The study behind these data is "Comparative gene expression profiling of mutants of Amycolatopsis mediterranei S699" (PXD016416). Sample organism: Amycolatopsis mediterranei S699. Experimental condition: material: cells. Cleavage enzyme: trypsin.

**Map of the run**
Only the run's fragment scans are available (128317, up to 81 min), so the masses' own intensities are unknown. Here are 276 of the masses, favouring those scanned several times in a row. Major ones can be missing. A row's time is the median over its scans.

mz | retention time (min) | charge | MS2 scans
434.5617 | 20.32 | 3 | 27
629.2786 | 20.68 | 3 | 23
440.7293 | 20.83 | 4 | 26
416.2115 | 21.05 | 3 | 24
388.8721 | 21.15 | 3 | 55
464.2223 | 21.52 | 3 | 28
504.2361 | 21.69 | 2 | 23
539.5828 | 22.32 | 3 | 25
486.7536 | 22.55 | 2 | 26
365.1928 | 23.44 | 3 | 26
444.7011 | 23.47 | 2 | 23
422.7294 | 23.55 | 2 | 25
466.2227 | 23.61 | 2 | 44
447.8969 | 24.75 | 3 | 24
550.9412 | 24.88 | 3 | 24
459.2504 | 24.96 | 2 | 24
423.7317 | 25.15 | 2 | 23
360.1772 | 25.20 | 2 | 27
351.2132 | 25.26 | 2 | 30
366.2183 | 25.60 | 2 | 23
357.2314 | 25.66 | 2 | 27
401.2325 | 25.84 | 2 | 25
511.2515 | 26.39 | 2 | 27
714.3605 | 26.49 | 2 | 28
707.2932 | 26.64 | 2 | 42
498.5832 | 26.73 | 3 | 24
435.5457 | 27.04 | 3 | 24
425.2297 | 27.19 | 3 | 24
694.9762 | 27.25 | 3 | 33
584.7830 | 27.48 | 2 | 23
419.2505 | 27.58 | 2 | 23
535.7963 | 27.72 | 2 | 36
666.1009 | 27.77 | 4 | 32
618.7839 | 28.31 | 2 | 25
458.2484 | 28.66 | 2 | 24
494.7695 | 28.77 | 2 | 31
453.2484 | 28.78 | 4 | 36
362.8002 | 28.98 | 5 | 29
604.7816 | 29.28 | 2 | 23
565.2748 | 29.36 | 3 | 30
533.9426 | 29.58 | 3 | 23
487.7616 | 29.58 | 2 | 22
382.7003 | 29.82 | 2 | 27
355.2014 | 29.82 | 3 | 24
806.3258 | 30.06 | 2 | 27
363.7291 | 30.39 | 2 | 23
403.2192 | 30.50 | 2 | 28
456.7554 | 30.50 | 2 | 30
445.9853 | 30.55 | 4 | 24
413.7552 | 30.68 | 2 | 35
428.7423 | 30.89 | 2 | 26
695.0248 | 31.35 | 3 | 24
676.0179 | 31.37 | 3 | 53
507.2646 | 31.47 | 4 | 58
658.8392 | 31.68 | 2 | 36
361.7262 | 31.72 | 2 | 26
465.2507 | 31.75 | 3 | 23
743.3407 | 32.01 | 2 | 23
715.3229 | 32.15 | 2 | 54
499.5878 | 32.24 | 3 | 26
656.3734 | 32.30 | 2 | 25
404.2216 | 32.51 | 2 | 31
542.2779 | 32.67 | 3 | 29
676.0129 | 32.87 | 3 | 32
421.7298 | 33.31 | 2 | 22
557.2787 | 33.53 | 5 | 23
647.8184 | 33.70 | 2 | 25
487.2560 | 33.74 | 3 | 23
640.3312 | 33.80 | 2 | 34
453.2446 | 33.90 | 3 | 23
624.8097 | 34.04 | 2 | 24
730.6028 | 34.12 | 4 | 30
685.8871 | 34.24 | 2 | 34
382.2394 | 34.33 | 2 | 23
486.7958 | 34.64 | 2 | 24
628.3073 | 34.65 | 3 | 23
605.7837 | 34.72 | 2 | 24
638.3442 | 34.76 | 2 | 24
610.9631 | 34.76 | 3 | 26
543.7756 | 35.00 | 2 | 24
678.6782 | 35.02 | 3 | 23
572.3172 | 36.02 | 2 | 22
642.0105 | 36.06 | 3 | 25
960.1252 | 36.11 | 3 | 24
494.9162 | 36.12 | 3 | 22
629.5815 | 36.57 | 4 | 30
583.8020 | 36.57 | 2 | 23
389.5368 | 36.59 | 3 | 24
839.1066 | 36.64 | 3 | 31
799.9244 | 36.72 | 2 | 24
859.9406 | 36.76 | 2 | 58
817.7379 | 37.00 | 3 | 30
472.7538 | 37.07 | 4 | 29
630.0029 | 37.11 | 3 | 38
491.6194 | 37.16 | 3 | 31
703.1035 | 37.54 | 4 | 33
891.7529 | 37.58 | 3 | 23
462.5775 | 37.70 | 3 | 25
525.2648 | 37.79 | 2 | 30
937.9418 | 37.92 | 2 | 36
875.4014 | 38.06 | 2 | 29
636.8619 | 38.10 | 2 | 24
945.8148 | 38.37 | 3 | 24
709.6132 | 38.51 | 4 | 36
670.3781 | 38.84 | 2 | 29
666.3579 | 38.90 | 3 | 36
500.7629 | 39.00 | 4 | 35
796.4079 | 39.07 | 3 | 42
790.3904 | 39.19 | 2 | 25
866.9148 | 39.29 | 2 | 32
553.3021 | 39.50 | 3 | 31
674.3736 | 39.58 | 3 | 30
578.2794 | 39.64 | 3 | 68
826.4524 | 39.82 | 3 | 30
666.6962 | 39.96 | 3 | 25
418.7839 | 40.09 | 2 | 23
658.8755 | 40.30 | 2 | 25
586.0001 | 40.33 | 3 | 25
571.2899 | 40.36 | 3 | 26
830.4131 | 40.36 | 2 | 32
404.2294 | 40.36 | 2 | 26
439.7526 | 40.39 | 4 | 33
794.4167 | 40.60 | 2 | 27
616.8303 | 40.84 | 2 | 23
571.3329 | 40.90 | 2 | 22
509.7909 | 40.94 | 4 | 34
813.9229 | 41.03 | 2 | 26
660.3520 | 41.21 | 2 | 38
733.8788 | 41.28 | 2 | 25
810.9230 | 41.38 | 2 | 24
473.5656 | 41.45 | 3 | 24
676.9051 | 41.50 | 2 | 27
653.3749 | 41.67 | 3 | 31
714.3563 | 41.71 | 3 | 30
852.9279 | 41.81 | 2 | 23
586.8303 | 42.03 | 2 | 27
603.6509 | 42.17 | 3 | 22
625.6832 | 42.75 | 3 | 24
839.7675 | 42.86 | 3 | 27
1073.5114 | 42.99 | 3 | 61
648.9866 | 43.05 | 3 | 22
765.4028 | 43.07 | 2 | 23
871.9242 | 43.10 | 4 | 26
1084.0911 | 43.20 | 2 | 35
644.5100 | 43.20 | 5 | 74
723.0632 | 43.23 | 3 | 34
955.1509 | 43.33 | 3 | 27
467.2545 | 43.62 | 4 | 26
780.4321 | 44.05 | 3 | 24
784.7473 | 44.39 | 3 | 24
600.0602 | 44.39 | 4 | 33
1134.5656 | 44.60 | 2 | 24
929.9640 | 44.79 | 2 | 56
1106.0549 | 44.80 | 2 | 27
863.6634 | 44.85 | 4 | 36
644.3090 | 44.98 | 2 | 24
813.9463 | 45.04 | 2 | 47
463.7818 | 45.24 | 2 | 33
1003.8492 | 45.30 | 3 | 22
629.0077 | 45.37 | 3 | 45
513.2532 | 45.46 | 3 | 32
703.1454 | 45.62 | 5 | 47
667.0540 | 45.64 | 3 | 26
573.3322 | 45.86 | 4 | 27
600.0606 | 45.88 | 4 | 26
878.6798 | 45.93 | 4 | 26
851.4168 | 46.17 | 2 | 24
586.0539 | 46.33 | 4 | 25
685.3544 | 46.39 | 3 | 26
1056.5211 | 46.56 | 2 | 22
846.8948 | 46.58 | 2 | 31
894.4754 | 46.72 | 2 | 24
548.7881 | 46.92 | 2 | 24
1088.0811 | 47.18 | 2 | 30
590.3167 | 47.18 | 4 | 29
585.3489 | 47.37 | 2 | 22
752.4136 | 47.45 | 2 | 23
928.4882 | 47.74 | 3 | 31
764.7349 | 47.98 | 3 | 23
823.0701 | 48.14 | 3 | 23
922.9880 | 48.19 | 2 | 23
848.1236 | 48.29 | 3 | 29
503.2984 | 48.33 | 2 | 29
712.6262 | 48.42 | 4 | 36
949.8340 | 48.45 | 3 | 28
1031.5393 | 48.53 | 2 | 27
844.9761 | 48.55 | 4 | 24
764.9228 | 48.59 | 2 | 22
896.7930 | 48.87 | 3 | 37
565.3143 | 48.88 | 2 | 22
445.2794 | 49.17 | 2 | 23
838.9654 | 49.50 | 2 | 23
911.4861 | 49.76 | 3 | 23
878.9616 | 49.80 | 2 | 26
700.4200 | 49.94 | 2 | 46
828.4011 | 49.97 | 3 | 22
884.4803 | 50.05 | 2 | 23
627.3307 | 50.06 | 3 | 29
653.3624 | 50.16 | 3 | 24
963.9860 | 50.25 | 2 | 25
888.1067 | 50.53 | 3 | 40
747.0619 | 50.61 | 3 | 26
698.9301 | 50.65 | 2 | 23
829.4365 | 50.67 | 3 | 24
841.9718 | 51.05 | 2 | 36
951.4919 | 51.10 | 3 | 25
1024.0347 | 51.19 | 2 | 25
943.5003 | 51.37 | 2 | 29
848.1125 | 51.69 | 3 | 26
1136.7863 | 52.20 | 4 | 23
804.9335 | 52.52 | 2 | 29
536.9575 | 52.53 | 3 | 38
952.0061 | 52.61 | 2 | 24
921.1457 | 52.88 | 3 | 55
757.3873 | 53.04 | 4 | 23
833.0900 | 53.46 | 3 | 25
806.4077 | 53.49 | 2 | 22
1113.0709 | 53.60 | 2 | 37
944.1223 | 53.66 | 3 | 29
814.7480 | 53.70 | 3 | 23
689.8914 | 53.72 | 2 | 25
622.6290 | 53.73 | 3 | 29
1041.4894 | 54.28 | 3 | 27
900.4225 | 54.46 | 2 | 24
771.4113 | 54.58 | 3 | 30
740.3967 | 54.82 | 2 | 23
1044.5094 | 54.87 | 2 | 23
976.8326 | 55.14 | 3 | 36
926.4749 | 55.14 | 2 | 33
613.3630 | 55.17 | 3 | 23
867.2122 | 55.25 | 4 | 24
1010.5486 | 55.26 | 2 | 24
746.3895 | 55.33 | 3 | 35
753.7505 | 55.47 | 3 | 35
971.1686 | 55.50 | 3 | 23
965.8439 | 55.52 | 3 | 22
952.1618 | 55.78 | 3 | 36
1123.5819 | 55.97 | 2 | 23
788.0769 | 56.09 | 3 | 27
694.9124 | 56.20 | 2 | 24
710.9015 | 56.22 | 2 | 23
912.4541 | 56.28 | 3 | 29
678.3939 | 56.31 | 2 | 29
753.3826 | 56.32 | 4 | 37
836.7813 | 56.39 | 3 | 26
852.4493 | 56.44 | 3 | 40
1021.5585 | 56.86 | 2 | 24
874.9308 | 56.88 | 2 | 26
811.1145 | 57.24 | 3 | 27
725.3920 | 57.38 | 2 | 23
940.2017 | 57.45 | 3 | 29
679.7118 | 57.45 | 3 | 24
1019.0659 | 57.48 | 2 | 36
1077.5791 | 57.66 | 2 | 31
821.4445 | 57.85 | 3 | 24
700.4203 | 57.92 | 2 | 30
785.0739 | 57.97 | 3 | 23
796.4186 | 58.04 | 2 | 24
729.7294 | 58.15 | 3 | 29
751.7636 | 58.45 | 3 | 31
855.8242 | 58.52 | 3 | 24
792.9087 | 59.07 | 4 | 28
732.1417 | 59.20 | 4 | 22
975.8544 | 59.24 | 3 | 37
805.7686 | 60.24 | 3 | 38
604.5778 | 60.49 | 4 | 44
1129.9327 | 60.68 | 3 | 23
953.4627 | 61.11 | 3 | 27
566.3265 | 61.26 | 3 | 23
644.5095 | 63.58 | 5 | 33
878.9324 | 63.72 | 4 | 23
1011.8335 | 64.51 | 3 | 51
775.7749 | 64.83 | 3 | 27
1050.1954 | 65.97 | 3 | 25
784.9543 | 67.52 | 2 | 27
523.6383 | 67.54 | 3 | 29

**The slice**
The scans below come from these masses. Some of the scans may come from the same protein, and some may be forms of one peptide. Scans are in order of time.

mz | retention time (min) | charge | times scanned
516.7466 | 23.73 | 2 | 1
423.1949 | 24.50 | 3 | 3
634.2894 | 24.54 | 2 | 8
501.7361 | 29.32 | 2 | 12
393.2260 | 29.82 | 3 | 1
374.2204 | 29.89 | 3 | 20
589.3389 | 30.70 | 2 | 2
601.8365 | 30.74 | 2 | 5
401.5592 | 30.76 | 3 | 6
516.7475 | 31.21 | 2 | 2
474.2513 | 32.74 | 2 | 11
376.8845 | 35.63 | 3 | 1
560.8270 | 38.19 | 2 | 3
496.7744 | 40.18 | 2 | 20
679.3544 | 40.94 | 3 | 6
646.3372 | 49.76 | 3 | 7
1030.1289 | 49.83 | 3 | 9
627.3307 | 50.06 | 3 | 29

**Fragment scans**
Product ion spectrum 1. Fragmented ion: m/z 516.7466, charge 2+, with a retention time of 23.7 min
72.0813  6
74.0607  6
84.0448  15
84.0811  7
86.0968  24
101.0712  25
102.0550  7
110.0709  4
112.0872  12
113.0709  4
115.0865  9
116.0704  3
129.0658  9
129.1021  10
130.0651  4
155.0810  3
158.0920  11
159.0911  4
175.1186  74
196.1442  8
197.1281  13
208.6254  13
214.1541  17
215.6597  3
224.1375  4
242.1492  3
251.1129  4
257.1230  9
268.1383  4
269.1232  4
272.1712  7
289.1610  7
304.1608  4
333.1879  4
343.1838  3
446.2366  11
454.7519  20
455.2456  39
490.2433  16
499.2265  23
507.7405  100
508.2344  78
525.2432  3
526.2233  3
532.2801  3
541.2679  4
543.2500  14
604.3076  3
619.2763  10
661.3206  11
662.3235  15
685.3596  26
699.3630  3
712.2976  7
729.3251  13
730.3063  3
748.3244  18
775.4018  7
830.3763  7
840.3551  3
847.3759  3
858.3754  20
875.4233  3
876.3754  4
Best match: QREEWER (99%)
Peaks accounted for:
m/z 175.1186: y1
m/z 304.1608: y2
m/z 490.2433: y3
m/z 619.2763: y4
m/z 748.3244: y5
m/z 543.2500: b4
m/z 729.3251: b5
m/z 858.3754: b6
m/z 158.0920: y1-17
m/z 730.3063: y5-18
m/z 268.1383: b2-17
m/z 525.2432: b4-18
m/z 526.2233: b4-17
m/z 712.2976: b5-17
m/z 840.3551: b6-18
m/z 101.0712: a1
m/z 830.3763: a6
m/z 507.7405: p-18(2+)
m/z 508.2344: p-17(2+)
m/z 84.0448: Imm-E-18
m/z 102.0550: Imm-E
m/z 112.0872: Imm-R-17
m/z 159.0911: Imm-W

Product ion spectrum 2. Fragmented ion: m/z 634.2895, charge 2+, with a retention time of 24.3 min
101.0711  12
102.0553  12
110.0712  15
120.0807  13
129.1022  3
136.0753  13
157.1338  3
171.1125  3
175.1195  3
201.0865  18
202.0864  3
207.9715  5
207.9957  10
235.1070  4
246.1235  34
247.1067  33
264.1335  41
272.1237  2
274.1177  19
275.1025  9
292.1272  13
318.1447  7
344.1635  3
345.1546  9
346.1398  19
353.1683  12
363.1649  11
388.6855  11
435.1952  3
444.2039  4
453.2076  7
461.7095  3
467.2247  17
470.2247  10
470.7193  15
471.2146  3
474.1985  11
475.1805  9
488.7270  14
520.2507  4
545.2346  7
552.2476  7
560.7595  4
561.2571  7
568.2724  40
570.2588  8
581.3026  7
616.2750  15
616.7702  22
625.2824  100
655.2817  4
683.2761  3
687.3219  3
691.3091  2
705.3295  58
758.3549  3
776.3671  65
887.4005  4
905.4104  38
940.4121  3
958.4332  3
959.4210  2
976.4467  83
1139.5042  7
Best match: QYAEAHTRYE (99%)
Peaks accounted for:
m/z 467.2247: y3
m/z 568.2724: y4
m/z 705.3295: y5
m/z 353.1683: y5(2+)
m/z 776.3671: y6
m/z 388.6855: y6(2+)
m/z 905.4104: y7
m/z 453.2076: y7(2+)
m/z 976.4467: y8
m/z 488.7270: y8(2+)
m/z 1139.5042: y9
m/z 570.2588: y9(2+)
m/z 292.1272: b2
m/z 363.1649: b3
m/z 560.7595: b9(2+)
m/z 687.3219: y5-18
m/z 344.1635: y5-18(2+)
m/z 758.3549: y6-18
m/z 887.4005: y7-18
m/z 444.2039: y7-18(2+)
m/z 958.4332: y8-18
m/z 959.4210: y8-17
m/z 561.2571: y9-18(2+)
m/z 274.1177: b2-18
m/z 275.1025: b2-17
m/z 345.1546: b3-18
m/z 346.1398: b3-17
m/z 474.1985: b4-18
m/z 475.1805: b4-17
m/z 545.2346: b5-18
m/z 683.2761: b6-17
m/z 470.2247: b8-18(2+)
m/z 470.7193: b8-17(2+)
m/z 552.2476: b9-17(2+)
m/z 101.0711: a1
m/z 264.1335: a2
m/z 625.2824: p-18(2+)
m/z 201.0865: internal AE
m/z 235.1070: internal YA
m/z 272.1237: internal AEA
m/z 102.0553: Imm-E
m/z 110.0712: Imm-H
m/z 136.0753: Imm-Y

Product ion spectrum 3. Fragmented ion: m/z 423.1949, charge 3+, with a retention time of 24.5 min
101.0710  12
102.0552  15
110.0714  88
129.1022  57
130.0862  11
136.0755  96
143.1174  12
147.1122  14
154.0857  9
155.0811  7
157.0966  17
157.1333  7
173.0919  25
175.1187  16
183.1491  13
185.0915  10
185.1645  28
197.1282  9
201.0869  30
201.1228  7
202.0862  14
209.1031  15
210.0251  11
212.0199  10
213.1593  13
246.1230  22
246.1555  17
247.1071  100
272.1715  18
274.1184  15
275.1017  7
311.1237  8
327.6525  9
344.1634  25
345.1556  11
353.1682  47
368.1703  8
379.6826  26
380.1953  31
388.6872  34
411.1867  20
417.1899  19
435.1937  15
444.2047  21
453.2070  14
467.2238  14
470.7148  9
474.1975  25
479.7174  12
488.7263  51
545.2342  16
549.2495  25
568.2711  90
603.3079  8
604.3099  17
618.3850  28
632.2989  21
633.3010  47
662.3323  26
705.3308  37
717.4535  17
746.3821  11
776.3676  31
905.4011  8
The same neutral mass as scan 2, at another charge and at about the same time. Recurring here: scan 2's y4, y5, y5(2+), y6, y6(2+), y7, y7(2+) and y8(2+).
Best match: QYAEAHTRYE (99%)
Peaks accounted for:
m/z 311.1237: y2
m/z 467.2238: y3
m/z 568.2711: y4
m/z 705.3308: y5
m/z 353.1682: y5(2+)
m/z 776.3676: y6
m/z 388.6872: y6(2+)
m/z 905.4011: y7
m/z 453.2070: y7(2+)
m/z 488.7263: y8(2+)
m/z 344.1634: y5-18(2+)
m/z 379.6826: y6-18(2+)
m/z 444.2047: y7-18(2+)
m/z 479.7174: y8-18(2+)
m/z 274.1184: b2-18
m/z 275.1017: b2-17
m/z 345.1556: b3-18
m/z 474.1975: b4-18
m/z 545.2342: b5-18
m/z 470.7148: b8-17(2+)
m/z 101.0710: a1
m/z 417.1899: p-18(3+)
m/z 173.0919: internal AE-28
m/z 201.0869: internal AE
m/z 209.1031: internal AH
m/z 102.0552: Imm-E
m/z 110.0714: Imm-H
m/z 136.0755: Imm-Y

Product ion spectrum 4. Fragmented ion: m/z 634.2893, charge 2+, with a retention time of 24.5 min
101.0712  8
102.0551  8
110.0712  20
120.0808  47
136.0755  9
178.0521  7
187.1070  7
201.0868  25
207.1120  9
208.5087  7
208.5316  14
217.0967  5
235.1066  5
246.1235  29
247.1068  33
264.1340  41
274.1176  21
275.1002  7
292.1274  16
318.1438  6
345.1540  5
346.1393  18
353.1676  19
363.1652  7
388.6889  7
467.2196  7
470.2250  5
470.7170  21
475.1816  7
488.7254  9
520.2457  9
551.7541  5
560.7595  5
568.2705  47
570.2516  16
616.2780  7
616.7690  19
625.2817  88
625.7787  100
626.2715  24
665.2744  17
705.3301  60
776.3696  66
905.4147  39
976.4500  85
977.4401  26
The same precursor as scan 2 and at about the same time. Shared peaks include that scan's y5, y5(2+), y6, y6(2+), y7, y8, y8(2+) and y9(2+).
Best match: QYAEAHTRYE (99%)
Peaks accounted for:
m/z 467.2196: y3
m/z 568.2705: y4
m/z 705.3301: y5
m/z 353.1676: y5(2+)
m/z 776.3696: y6
m/z 388.6889: y6(2+)
m/z 905.4147: y7
m/z 976.4500: y8
m/z 488.7254: y8(2+)
m/z 570.2516: y9(2+)
m/z 292.1274: b2
m/z 363.1652: b3
m/z 560.7595: b9(2+)
m/z 274.1176: b2-18
m/z 275.1002: b2-17
m/z 345.1540: b3-18
m/z 346.1393: b3-17
m/z 475.1816: b4-17
m/z 470.2250: b8-18(2+)
m/z 470.7170: b8-17(2+)
m/z 551.7541: b9-18(2+)
m/z 101.0712: a1
m/z 264.1340: a2
m/z 625.2817: p-18(2+)
m/z 625.7787: p-17(2+)
m/z 201.0868: internal AE
m/z 207.1120: internal YA-28
m/z 235.1066: internal YA
m/z 102.0551: Imm-E
m/z 110.0712: Imm-H
m/z 136.0755: Imm-Y

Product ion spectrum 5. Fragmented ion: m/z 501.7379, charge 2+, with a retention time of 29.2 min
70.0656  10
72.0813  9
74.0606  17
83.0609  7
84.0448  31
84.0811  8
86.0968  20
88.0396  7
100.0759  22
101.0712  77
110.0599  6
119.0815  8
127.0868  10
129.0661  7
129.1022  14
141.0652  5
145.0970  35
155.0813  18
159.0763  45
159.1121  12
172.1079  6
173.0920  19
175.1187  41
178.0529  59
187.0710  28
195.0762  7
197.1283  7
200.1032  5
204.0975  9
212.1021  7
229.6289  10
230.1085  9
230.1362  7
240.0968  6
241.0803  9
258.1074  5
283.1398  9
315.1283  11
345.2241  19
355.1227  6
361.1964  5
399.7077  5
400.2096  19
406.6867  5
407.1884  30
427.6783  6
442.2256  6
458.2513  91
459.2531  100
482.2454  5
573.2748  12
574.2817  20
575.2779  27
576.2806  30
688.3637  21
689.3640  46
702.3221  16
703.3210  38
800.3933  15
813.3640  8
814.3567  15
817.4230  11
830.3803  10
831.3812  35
Best match: ATQEDPWR (99%)
Peaks accounted for:
m/z 175.1187: y1
m/z 361.1964: y2
m/z 458.2513: y3
m/z 573.2748: y4
m/z 702.3221: y5
m/z 830.3803: y6
m/z 173.0920: b2
m/z 406.6867: y6-18(2+)
m/z 155.0813: b2-18
m/z 283.1398: b3-18
m/z 145.0970: a2
m/z 70.0656: Imm-P
m/z 74.0606: Imm-T
m/z 84.0448: Imm-E-18
m/z 88.0396: Imm-D
m/z 101.0712: Imm-Q

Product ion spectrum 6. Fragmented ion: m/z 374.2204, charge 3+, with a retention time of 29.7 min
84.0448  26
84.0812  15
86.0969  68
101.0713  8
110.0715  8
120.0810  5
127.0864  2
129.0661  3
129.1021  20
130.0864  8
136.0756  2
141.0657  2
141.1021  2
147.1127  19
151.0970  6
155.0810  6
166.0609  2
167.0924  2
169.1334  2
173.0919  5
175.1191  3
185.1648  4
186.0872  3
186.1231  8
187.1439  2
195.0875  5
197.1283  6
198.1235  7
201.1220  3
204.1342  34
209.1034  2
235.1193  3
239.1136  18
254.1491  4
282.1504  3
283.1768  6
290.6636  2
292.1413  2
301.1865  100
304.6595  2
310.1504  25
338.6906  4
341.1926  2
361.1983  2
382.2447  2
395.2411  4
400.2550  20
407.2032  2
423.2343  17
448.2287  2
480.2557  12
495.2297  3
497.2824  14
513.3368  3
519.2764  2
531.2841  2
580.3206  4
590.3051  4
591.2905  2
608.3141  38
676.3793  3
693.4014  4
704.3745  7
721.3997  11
Best match: THAIGQIVPGK (99%)
Peaks accounted for:
m/z 147.1127: y1
m/z 204.1342: y2
m/z 301.1865: y3
m/z 151.0970: y3(2+)
m/z 400.2550: y4
m/z 513.3368: y5
m/z 239.1136: b2
m/z 310.1504: b3
m/z 423.2343: b4
m/z 480.2557: b5
m/z 608.3141: b6
m/z 304.6595: b6(2+)
m/z 721.3997: b7
m/z 361.1983: b7(2+)
m/z 129.1021: y1-18
m/z 130.0864: y1-17
m/z 186.1231: y2-18
m/z 283.1768: y3-18
m/z 382.2447: y4-18
m/z 292.1413: b3-18
m/z 590.3051: b6-18
m/z 591.2905: b6-17
m/z 704.3745: b7-17
m/z 395.2411: a4
m/z 580.3206: a6
m/z 693.4014: a7
m/z 127.0864: internal PG-28
m/z 155.0810: internal PG
m/z 169.1334: internal VP-28
m/z 186.0872: internal GQ
m/z 197.1283: internal VP
m/z 209.1034: internal HA
m/z 254.1491: internal VPG
m/z 84.0448: Imm-Q-17
m/z 84.0812: Imm-K-17
m/z 86.0969: Imm-L/I
m/z 101.0713: Imm-Q
m/z 110.0715: Imm-H

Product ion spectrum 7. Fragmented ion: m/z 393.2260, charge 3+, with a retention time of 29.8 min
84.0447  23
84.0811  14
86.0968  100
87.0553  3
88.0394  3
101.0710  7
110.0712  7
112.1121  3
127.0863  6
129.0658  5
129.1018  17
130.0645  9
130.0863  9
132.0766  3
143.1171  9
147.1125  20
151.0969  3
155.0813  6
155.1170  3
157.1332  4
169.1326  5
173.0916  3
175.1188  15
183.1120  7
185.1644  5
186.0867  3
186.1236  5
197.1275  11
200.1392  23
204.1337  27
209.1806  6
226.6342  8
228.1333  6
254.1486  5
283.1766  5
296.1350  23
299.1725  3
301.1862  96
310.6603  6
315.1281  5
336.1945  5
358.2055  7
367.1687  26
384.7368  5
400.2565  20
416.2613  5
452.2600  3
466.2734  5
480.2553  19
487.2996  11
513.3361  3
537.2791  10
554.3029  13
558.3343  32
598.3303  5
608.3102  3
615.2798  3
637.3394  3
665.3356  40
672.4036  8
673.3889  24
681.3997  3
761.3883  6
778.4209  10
Compared with scan 6, the neutral mass is about 57.02 Da heavier. Recurring here: that scan's y1, y2, y3, y3(2+), y4 and y5. Shifted by that mass: that scan's b2 to 296.1350, b3 to 367.1687, b4 to 480.2553, b5 to 537.2791, b6 to 665.3356.
Best match: [Carbamidomethyl]-THAIGQIVPGK (50%); else TH[Carbamidomethyl]AIGQIVPGK (25%); else none of these (25%)
The fragments leave the site open.
Fragments explained for the leading candidate:
m/z 147.1125: y1
m/z 204.1337: y2
m/z 301.1862: y3
m/z 151.0969: y3(2+)
m/z 400.2565: y4
m/z 513.3361: y5
m/z 296.1350: b2
m/z 367.1687: b3
m/z 480.2553: b4
m/z 537.2791: b5
m/z 665.3356: b6
m/z 778.4209: b7
m/z 129.1018: y1-18
m/z 130.0863: y1-17
m/z 186.1236: y2-18
m/z 283.1766: y3-18
m/z 761.3883: b7-17
m/z 452.2600: a4
m/z 637.3394: a6
m/z 127.0863: internal PG-28
m/z 155.0813: internal PG
m/z 169.1326: internal VP-28
m/z 186.0867: internal GQ
m/z 197.1275: internal VP
m/z 254.1486: internal VPG
m/z 299.1725: internal IGQ
m/z 84.0447: Imm-Q-17
m/z 84.0811: Imm-K-17
m/z 86.0968: Imm-L/I
m/z 101.0710: Imm-Q
m/z 110.0712: Imm-H

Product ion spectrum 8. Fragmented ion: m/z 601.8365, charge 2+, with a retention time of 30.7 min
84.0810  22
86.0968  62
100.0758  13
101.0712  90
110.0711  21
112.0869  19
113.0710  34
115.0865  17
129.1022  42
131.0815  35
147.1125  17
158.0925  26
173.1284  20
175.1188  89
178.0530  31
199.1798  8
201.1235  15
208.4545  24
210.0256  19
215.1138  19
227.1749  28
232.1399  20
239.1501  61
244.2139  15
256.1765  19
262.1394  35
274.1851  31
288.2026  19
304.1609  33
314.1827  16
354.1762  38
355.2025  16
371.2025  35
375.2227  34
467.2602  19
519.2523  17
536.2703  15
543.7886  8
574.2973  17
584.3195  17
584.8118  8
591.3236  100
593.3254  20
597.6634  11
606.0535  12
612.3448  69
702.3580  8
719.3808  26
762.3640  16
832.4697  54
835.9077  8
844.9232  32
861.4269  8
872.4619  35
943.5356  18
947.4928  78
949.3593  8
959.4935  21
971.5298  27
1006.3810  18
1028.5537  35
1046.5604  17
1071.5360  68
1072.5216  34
Best match: VRDLQPYVGR (99%)
Peaks accounted for:
m/z 175.1188: y1
m/z 232.1399: y2
m/z 591.3236: y5
m/z 719.3808: y6
m/z 832.4697: y7
m/z 947.4928: y8
m/z 256.1765: b2
m/z 371.2025: b3
m/z 612.3448: b5
m/z 355.2025: b6(2+)
m/z 872.4619: b7
m/z 971.5298: b8
m/z 1028.5537: b9
m/z 158.0925: y1-17
m/z 215.1138: y2-17
m/z 314.1827: y3-17
m/z 574.2973: y5-17
m/z 702.3580: y6-17
m/z 543.7886: y9-17(2+)
m/z 239.1501: b2-17
m/z 354.1762: b3-17
m/z 467.2602: b4-17
m/z 943.5356: a8
m/z 593.3254: p-17(2+)
m/z 86.0968: Imm-L/I
m/z 101.0712: Imm-Q
m/z 112.0869: Imm-R-17

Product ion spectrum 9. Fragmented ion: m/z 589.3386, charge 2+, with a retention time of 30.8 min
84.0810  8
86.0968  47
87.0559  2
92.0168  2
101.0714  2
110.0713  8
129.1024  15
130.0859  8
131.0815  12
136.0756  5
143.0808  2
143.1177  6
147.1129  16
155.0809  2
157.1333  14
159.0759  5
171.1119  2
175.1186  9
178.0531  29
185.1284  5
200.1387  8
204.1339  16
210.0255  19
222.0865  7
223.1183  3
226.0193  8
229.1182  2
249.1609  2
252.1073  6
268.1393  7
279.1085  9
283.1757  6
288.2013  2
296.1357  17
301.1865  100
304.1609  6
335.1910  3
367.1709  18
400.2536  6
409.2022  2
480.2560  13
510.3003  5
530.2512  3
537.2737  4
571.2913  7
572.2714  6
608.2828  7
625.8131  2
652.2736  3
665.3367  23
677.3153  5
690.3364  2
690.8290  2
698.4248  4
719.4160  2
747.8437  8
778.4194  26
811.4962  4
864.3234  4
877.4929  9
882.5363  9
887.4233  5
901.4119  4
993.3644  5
Relative to scan 6, the neutral mass is about 57.02 Da heavier. Shared peaks include scan 6's y1, y2, y3 and y4. Moved by the same mass: that scan's b2 to 296.1357, b3 to 367.1709, b4 to 480.2560, b5 to 537.2737, b6 to 665.3367.
Best match: [Carbamidomethyl]-THAIGQIVPGK (85%); else none of these (15%)
Peaks accounted for:
m/z 147.1129: y1
m/z 204.1339: y2
m/z 301.1865: y3
m/z 400.2536: y4
m/z 698.4248: y7
m/z 811.4962: y8
m/z 882.5363: y9
m/z 510.3003: y10(2+)
m/z 159.0759: b1
m/z 296.1357: b2
m/z 367.1709: b3
m/z 480.2560: b4
m/z 537.2737: b5
m/z 665.3367: b6
m/z 778.4194: b7
m/z 877.4929: b8
m/z 129.1024: y1-18
m/z 130.0859: y1-17
m/z 283.1757: y3-18
m/z 131.0815: a1
m/z 268.1393: a2
m/z 143.1177: internal IG-28
m/z 155.0809: internal PG
m/z 157.1333: internal AI-28
m/z 171.1119: internal IG
m/z 185.1284: internal AI
m/z 84.0810: Imm-K-17
m/z 86.0968: Imm-L/I
m/z 101.0714: Imm-Q
m/z 110.0713: Imm-H

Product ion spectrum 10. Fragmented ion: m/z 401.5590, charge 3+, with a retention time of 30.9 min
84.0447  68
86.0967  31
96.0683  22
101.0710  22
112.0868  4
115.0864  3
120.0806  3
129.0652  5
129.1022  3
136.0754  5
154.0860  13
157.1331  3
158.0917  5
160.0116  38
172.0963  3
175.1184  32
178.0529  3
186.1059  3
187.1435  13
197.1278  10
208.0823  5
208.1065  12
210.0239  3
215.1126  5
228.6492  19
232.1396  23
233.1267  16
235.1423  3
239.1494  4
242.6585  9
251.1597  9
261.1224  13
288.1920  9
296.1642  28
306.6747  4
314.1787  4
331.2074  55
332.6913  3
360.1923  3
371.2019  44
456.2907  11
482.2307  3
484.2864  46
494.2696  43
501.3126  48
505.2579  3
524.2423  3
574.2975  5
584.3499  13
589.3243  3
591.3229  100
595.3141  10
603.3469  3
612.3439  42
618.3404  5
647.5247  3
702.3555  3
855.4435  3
Same neutral mass as scan 8, in a different charge state and at about the same time. Recurring here: that scan's b3, b5, y1, y2 and y5.
Best match: VRDLQPYVGR (99%)
Peaks accounted for:
m/z 175.1184: y1
m/z 232.1396: y2
m/z 331.2074: y3
m/z 494.2696: y4
m/z 591.3229: y5
m/z 296.1642: y5(2+)
m/z 360.1923: y6(2+)
m/z 371.2019: b3
m/z 186.1059: b3(2+)
m/z 484.2864: b4
m/z 612.3439: b5
m/z 306.6747: b5(2+)
m/z 158.0917: y1-17
m/z 215.1126: y2-17
m/z 314.1787: y3-17
m/z 574.2975: y5-17
m/z 702.3555: y6-17
m/z 239.1494: b2-17
m/z 120.0806: b2-17(2+)
m/z 595.3141: b5-17
m/z 456.2907: a4
m/z 584.3499: a5
m/z 233.1267: internal PY-28
m/z 261.1224: internal PY
m/z 84.0447: Imm-Q-17
m/z 86.0967: Imm-L/I
m/z 101.0710: Imm-Q
m/z 112.0868: Imm-R-17
m/z 136.0754: Imm-Y

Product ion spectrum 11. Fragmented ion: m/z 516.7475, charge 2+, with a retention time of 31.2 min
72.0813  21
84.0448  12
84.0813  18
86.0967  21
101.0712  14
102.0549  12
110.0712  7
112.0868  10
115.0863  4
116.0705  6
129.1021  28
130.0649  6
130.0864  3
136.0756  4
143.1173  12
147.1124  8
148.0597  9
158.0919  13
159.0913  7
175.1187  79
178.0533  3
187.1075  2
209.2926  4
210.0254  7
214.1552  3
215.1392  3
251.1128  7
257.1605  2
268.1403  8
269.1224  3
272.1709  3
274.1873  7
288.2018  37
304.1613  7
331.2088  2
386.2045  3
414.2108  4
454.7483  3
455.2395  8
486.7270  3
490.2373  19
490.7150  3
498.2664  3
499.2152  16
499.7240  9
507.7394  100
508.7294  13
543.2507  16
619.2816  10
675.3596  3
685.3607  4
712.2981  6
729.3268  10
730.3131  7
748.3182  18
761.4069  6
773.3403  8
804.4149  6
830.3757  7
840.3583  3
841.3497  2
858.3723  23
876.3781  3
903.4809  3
The same precursor as scan 1, but 7 min later. The peaks in common include scan 1's b4, b5, b6, y1, y2, y3, y4 and y5.
Best match: QREEWER (99%)
Peaks accounted for:
m/z 175.1187: y1
m/z 304.1613: y2
m/z 490.2373: y3
m/z 619.2816: y4
m/z 748.3182: y5
m/z 414.2108: b3
m/z 543.2507: b4
m/z 729.3268: b5
m/z 858.3723: b6
m/z 158.0919: y1-17
m/z 730.3131: y5-18
m/z 268.1403: b2-17
m/z 712.2981: b5-17
m/z 840.3583: b6-18
m/z 841.3497: b6-17
m/z 101.0712: a1
m/z 830.3757: a6
m/z 507.7394: p-18(2+)
m/z 84.0448: Imm-E-18
m/z 102.0549: Imm-E
m/z 112.0868: Imm-R-17
m/z 159.0913: Imm-W

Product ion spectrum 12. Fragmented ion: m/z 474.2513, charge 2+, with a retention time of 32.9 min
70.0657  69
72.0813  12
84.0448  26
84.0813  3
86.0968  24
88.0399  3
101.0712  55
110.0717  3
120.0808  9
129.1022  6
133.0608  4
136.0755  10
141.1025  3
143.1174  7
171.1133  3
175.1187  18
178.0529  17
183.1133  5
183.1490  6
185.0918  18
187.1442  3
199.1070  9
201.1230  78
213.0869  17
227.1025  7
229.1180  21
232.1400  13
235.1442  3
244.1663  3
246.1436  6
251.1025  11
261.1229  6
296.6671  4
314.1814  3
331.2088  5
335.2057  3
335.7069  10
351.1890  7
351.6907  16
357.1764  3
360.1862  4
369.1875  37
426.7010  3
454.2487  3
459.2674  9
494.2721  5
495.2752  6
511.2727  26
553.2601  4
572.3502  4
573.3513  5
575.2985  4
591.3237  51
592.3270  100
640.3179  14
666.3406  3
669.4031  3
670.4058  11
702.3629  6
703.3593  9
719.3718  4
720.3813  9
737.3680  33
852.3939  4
Relative to scan 10, the neutral mass is about 255.17 Da lighter. The peaks in common include scan 10's y1, y2, y3, y4 and y5. Moved by the same mass: scan 10's b4 to 229.1180 (b2 here), b5 to 357.1764 (b3 here).
Best match: DLQPYVGR (99%)
Peaks accounted for:
m/z 175.1187: y1
m/z 232.1400: y2
m/z 331.2088: y3
m/z 494.2721: y4
m/z 591.3237: y5
m/z 229.1180: b2
m/z 357.1764: b3
m/z 314.1814: y3-17
m/z 702.3629: y6-17
m/z 88.0399: a1
m/z 201.1230: a2
m/z 70.0657: Imm-P
m/z 72.0813: Imm-V
m/z 84.0448: Imm-Q-17
m/z 86.0968: Imm-L/I
m/z 101.0712: Imm-Q
m/z 136.0755: Imm-Y

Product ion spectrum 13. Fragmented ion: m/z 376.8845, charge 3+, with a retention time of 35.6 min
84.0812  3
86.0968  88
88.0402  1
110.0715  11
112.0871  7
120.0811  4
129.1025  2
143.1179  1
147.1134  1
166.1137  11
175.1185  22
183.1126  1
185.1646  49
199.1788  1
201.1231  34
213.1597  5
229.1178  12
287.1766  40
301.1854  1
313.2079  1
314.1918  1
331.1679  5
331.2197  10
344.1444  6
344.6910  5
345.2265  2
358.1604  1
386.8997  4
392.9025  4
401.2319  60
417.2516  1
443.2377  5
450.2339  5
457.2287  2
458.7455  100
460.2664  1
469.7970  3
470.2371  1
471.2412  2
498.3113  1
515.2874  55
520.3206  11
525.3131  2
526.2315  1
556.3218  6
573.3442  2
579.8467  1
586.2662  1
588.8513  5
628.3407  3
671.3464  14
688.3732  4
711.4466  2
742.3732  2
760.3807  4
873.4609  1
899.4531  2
Best match: VIDIDLERR (99%)
Peaks accounted for:
m/z 175.1185: y1
m/z 331.2197: y2
m/z 166.1137: y2(2+)
m/z 460.2664: y3
m/z 573.3442: y4
m/z 287.1766: y4(2+)
m/z 688.3732: y5
m/z 344.6910: y5(2+)
m/z 401.2319: y6(2+)
m/z 458.7455: y7(2+)
m/z 515.2874: y8(2+)
m/z 213.1597: b2
m/z 313.2079: y2-18
m/z 314.1918: y2-17
m/z 443.2377: y3-17
m/z 556.3218: y4-17
m/z 671.3464: y5-17
m/z 899.4531: y7-17
m/z 450.2339: y7-17(2+)
m/z 185.1646: a2
m/z 201.1231: internal ID-28
m/z 229.1178: internal ID
m/z 344.1444: internal DID
m/z 358.1604: internal DLE
m/z 457.2287: internal IDID
m/z 471.2412: internal IDLE
m/z 86.0968: Imm-L/I
m/z 88.0402: Imm-D
m/z 112.0871: Imm-R-17

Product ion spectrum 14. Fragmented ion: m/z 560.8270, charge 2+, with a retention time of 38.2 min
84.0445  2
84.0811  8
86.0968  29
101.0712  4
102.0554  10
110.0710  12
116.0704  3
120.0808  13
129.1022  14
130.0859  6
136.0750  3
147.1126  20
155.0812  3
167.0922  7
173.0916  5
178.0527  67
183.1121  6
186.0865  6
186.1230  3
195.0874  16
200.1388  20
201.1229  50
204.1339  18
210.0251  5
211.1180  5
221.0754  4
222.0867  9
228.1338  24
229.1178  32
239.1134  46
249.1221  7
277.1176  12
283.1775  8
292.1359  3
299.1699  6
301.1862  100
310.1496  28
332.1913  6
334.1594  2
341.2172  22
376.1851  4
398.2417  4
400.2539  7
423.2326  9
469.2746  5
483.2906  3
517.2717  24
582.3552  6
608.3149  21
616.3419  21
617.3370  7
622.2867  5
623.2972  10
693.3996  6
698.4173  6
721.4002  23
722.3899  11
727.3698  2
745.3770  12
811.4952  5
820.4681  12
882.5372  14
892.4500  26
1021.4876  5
Same neutral mass as scan 6, in a different charge state, but 8 min later. Shared peaks include scan 6's b3, b4, b6, b7, y1, y2, y3 and y4.
Best match: THAIGQIVPGK (99%)
Peaks accounted for:
m/z 147.1126: y1
m/z 204.1339: y2
m/z 301.1862: y3
m/z 400.2539: y4
m/z 698.4173: y7
m/z 811.4952: y8
m/z 882.5372: y9
m/z 239.1134: b2
m/z 310.1496: b3
m/z 423.2326: b4
m/z 608.3149: b6
m/z 721.4002: b7
m/z 820.4681: b8
m/z 129.1022: y1-18
m/z 130.0859: y1-17
m/z 186.1230: y2-18
m/z 283.1775: y3-18
m/z 292.1359: b3-18
m/z 211.1180: a2
m/z 693.3996: a7
m/z 155.0812: internal PG
m/z 186.0865: internal GQ
m/z 299.1699: internal IGQ
m/z 341.2172: internal QIV
m/z 398.2417: internal GQIV
m/z 84.0445: Imm-Q-17
m/z 84.0811: Imm-K-17
m/z 86.0968: Imm-L/I
m/z 101.0712: Imm-Q
m/z 110.0710: Imm-H

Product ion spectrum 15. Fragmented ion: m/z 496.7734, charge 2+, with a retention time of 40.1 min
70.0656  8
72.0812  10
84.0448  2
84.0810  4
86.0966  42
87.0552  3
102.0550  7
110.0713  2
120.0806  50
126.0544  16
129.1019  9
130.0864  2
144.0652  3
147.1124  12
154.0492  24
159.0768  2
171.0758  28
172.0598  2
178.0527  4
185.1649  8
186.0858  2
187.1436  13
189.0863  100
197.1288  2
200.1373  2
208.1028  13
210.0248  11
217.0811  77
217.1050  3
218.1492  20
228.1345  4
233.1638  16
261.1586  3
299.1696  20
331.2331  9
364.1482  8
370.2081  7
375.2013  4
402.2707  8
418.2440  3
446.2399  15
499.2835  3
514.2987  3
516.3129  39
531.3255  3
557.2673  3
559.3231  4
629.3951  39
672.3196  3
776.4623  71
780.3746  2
Best match: SEFLNALAK (99%)
Peaks accounted for:
m/z 147.1124: y1
m/z 218.1492: y2
m/z 331.2331: y3
m/z 402.2707: y4
m/z 516.3129: y5
m/z 629.3951: y6
m/z 776.4623: y7
m/z 217.0811: b2
m/z 364.1482: b3
m/z 129.1019: y1-18
m/z 130.0864: y1-17
m/z 200.1373: y2-18
m/z 499.2835: y5-17
m/z 189.0863: a2
m/z 186.0858: internal NA
m/z 228.1345: internal LN
m/z 233.1638: internal FL-28
m/z 261.1586: internal FL
m/z 299.1696: internal LNA
m/z 370.2081: internal NALA
m/z 375.2013: internal FLN
m/z 446.2399: internal FLNA
m/z 84.0448: Imm-E-18
m/z 84.0810: Imm-K-17
m/z 86.0966: Imm-L/I
m/z 87.0552: Imm-N
m/z 102.0550: Imm-E
m/z 120.0806: Imm-F

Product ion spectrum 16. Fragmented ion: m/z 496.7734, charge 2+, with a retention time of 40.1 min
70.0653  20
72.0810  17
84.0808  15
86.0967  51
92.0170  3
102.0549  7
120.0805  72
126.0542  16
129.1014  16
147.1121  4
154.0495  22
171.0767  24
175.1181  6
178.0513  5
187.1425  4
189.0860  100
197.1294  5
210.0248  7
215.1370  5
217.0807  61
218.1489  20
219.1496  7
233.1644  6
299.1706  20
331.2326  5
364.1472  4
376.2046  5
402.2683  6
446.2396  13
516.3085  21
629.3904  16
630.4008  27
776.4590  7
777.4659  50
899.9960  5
Same precursor as scan 15 and at about the same time. The peaks in common include scan 15's b3, y1, y2, y3, y4, y5, y6 and y7.
Best match: SEFLNALAK (99%)
Peaks accounted for:
m/z 147.1121: y1
m/z 218.1489: y2
m/z 331.2326: y3
m/z 402.2683: y4
m/z 516.3085: y5
m/z 629.3904: y6
m/z 776.4590: y7
m/z 217.0807: b2
m/z 364.1472: b3
m/z 129.1014: y1-18
m/z 189.0860: a2
m/z 299.1706: internal LNA
m/z 446.2396: internal FLNA
m/z 84.0808: Imm-K-17
m/z 86.0967: Imm-L/I
m/z 102.0549: Imm-E
m/z 120.0805: Imm-F
m/z 219.1496: y2 13C

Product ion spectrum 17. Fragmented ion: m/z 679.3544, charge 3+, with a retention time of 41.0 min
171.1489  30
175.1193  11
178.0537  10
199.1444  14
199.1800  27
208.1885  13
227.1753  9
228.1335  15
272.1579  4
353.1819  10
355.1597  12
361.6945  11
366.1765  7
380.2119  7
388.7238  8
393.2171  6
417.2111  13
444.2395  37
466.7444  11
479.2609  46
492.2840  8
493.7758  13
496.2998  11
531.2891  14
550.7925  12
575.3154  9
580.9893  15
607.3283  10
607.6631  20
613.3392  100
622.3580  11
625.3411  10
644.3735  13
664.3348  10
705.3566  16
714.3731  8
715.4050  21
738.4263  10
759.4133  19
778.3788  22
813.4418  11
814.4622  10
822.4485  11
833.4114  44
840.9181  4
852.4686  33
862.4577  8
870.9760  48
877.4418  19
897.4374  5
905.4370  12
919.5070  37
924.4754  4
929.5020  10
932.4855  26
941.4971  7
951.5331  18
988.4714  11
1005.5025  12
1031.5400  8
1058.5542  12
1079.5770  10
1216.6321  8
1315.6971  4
Best match: HVEIPEQVVQVNGDVM[Oxidation]VK (99%)
Peaks accounted for:
m/z 393.2171: y3
m/z 492.2840: y4
m/z 664.3348: y6
m/z 778.3788: y7
m/z 877.4418: y8
m/z 1005.5025: y9
m/z 366.1765: b3
m/z 479.2609: b4
m/z 705.3566: b6
m/z 353.1819: b6(2+)
m/z 833.4114: b7
m/z 417.2111: b7(2+)
m/z 932.4855: b8
m/z 466.7444: b8(2+)
m/z 714.3731: y7-64
m/z 813.4418: y8-64
m/z 988.4714: y9-17
m/z 355.1597: internal PEQ
Further peaks fit a co-eluting peptide: VVPPGTGIVHQVNIEHLAR [z=3] - y1 175.1193, b2 199.1444, y4 496.2998, y5 625.3411, y6 738.4263, y7 852.4686, y8 951.5331

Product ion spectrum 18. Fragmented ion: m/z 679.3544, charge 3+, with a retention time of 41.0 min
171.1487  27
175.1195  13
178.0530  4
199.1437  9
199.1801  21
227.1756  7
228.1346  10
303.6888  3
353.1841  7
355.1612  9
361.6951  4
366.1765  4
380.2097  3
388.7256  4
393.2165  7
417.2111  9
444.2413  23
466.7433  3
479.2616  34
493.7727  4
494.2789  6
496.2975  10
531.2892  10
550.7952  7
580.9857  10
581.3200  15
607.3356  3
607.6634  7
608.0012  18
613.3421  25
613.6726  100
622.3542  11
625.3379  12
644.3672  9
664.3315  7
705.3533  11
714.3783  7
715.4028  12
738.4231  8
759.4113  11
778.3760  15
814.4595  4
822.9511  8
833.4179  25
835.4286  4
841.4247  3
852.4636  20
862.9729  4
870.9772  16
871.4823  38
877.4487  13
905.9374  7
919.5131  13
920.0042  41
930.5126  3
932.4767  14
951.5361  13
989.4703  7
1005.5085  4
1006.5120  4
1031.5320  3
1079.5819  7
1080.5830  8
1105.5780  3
Same precursor as scan 17 and at about the same time. The peaks in common include scan 17's b7(2+), b8, b8(2+), y3, y6, y7, y8 and y9.
Best match: HVEIPEQVVQVNGDVM[Oxidation]VK (99%)
Peaks accounted for:
m/z 393.2165: y3
m/z 664.3315: y6
m/z 778.3760: y7
m/z 877.4487: y8
m/z 1005.5085: y9
m/z 366.1765: b3
m/z 479.2616: b4
m/z 705.3533: b6
m/z 353.1841: b6(2+)
m/z 833.4179: b7
m/z 417.2111: b7(2+)
m/z 932.4767: b8
m/z 466.7433: b8(2+)
m/z 1031.5320: b9
m/z 714.3783: y7-64
m/z 1006.5120: y9 13C
Further peaks fit a co-eluting peptide: VVPPGTGIVHQVNIEHLAR [z=3] - y1 175.1195, b2 199.1437, y4 496.2975, y5 625.3379, y6 738.4231, y7 852.4636, y8 951.5361

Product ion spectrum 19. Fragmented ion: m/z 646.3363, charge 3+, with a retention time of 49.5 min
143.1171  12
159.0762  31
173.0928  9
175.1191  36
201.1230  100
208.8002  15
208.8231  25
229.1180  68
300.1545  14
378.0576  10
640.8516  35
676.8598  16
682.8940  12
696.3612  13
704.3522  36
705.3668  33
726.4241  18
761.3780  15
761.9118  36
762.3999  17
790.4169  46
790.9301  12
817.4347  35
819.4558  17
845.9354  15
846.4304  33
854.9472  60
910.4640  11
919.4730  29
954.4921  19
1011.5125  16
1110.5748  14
Best match: VEEGIEGLVH[Carbamidomethyl]ISELAER (70%); else none of these (30%)
Peaks accounted for:
m/z 175.1191: y1
m/z 704.3522: y6
m/z 817.4347: y7
m/z 1011.5125: y8
m/z 1110.5748: y9
m/z 640.8516: y11(2+)
m/z 705.3668: y12(2+)
m/z 761.9118: y13(2+)
m/z 790.4169: y14(2+)
m/z 854.9472: y15(2+)
m/z 919.4730: y16(2+)
m/z 229.1180: b2
m/z 300.1545: y5-18(2+)
m/z 696.3612: y12-18(2+)
m/z 845.9354: y15-18(2+)
m/z 846.4304: y15-17(2+)
m/z 910.4640: y16-18(2+)
m/z 201.1230: a2

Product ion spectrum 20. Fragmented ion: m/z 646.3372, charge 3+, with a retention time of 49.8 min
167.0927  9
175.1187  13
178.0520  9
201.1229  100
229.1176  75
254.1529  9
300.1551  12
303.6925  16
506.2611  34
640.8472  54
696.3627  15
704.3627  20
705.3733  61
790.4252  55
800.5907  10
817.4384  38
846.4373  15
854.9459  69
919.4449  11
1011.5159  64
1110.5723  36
Best match: VEEGIEGLVH[Carbamidomethyl]ISELAER (75%); else none of these (25%)
Peaks accounted for:
m/z 175.1187: y1
m/z 704.3627: y6
m/z 817.4384: y7
m/z 1011.5159: y8
m/z 506.2611: y8(2+)
m/z 1110.5723: y9
m/z 640.8472: y11(2+)
m/z 705.3733: y12(2+)
m/z 790.4252: y14(2+)
m/z 854.9459: y15(2+)
m/z 229.1176: b2
m/z 300.1551: y5-18(2+)
m/z 696.3627: y12-18(2+)
m/z 846.4373: y15-17(2+)
m/z 201.1229: a2

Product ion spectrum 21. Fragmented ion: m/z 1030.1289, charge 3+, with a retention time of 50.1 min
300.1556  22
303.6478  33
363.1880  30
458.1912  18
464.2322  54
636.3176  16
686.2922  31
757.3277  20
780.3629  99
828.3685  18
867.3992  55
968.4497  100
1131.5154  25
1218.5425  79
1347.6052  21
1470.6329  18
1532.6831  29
Best match: AVEADAEAAADAATGIEGGAESYTSGSTATDTK (90%)
Peaks accounted for:
m/z 363.1880: y3
m/z 464.2322: y4
m/z 636.3176: y6
m/z 780.3629: y8
m/z 867.3992: y9
m/z 968.4497: y10
m/z 1131.5154: y11
m/z 1218.5425: y12
m/z 1347.6052: y13
m/z 1532.6831: y16
m/z 300.1556: b3
m/z 686.2922: b7
m/z 757.3277: b8
m/z 828.3685: b9

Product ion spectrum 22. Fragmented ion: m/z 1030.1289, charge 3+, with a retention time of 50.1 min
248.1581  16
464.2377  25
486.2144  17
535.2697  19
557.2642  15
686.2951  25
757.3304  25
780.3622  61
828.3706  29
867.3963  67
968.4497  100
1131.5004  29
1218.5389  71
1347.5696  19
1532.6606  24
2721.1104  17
The same precursor as scan 21 and at about the same time. Shared peaks include scan 21's b9, y4, y8, y9, y10, y11, y12 and y16.
Best match: AVEADAEAAADAATGIEGGAESYTSGSTATDTK (90%)
Peaks accounted for:
m/z 248.1581: y2
m/z 464.2377: y4
m/z 535.2697: y5
m/z 780.3622: y8
m/z 867.3963: y9
m/z 968.4497: y10
m/z 1131.5004: y11
m/z 1218.5389: y12
m/z 1347.5696: y13
m/z 1532.6606: y16
m/z 486.2144: b5
m/z 686.2951: b7
m/z 757.3304: b8
m/z 828.3706: b9

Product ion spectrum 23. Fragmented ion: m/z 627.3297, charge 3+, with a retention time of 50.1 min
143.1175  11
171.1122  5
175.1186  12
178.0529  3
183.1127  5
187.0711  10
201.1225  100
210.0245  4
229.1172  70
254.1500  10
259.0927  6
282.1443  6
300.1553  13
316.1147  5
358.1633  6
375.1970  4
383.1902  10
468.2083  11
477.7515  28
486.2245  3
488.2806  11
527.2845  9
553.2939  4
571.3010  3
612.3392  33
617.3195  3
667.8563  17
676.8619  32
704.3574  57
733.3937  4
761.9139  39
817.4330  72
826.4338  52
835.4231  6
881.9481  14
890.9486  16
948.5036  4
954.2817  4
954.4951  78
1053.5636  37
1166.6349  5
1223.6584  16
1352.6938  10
Best match: VEEGIEGLVHISELAER (99%)
Peaks accounted for:
m/z 175.1186: y1
m/z 375.1970: y3
m/z 488.2806: y4
m/z 617.3195: y5
m/z 704.3574: y6
m/z 817.4330: y7
m/z 954.4951: y8
m/z 477.7515: y8(2+)
m/z 1053.5636: y9
m/z 527.2845: y9(2+)
m/z 1166.6349: y10
m/z 1223.6584: y11
m/z 612.3392: y11(2+)
m/z 1352.6938: y12
m/z 676.8619: y12(2+)
m/z 733.3937: y13(2+)
m/z 761.9139: y14(2+)
m/z 826.4338: y15(2+)
m/z 890.9486: y16(2+)
m/z 229.1172: b2
m/z 358.1633: b3
m/z 300.1553: y5-18(2+)
m/z 667.8563: y12-18(2+)
m/z 881.9481: y16-18(2+)
m/z 201.1225: a2
m/z 143.1175: internal GI-28
m/z 171.1122: internal GI
m/z 187.0711: internal EG
m/z 259.0927: internal EE
m/z 316.1147: internal EEG

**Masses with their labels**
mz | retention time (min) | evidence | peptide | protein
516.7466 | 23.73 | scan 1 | QREEWER | rpsA
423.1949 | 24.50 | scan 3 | QYAEAHTRYE | rpsA
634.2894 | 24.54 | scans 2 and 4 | QYAEAHTRYE | rpsA
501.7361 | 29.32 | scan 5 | ATQEDPWR | rpsA
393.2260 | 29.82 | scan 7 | [Carbamidomethyl]-THAIGQIVPGK (uncertain) | rpsA, if the peptide is right
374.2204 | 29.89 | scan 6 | THAIGQIVPGK | rpsA
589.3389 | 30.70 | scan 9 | [Carbamidomethyl]-THAIGQIVPGK | rpsA
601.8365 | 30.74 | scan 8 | VRDLQPYVGR | rpsA
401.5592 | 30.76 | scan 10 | VRDLQPYVGR | rpsA
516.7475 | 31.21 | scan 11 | QREEWER | rpsA
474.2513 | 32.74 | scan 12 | DLQPYVGR | rpsA
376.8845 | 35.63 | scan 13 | VIDIDLERR | rpsA
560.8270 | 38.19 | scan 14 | THAIGQIVPGK | rpsA
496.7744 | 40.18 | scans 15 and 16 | SEFLNALAK | rpsA
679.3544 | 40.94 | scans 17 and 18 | HVEIPEQVVQVNGDVM[Oxidation]VK | rpsA
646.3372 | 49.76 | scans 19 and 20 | VEEGIEGLVH[Carbamidomethyl]ISELAER (uncertain) | rpsA, if the peptide is right
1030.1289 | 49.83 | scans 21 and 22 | AVEADAEAAADAATGIEGGAESYTSGSTATDTK | rpsA
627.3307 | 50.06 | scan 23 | VEEGIEGLVHISELAER | rpsA

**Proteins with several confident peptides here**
- Scans 1, 2, 3, 4, 5, 6, 8, 9, 10, 11, 12, 13, 14, 15, 16, 17, 18, 21, 22 and 23: 11 peptides of Small ribosomal subunit protein bS1 (rpsA, A0A9R0UBF5). These scans cover residues 165-174, 207-215, 285-292, 297-307, 320-363, 419-435 and 444-476 of its 499 residues. Scans 7, 19 and 20 may belong here too.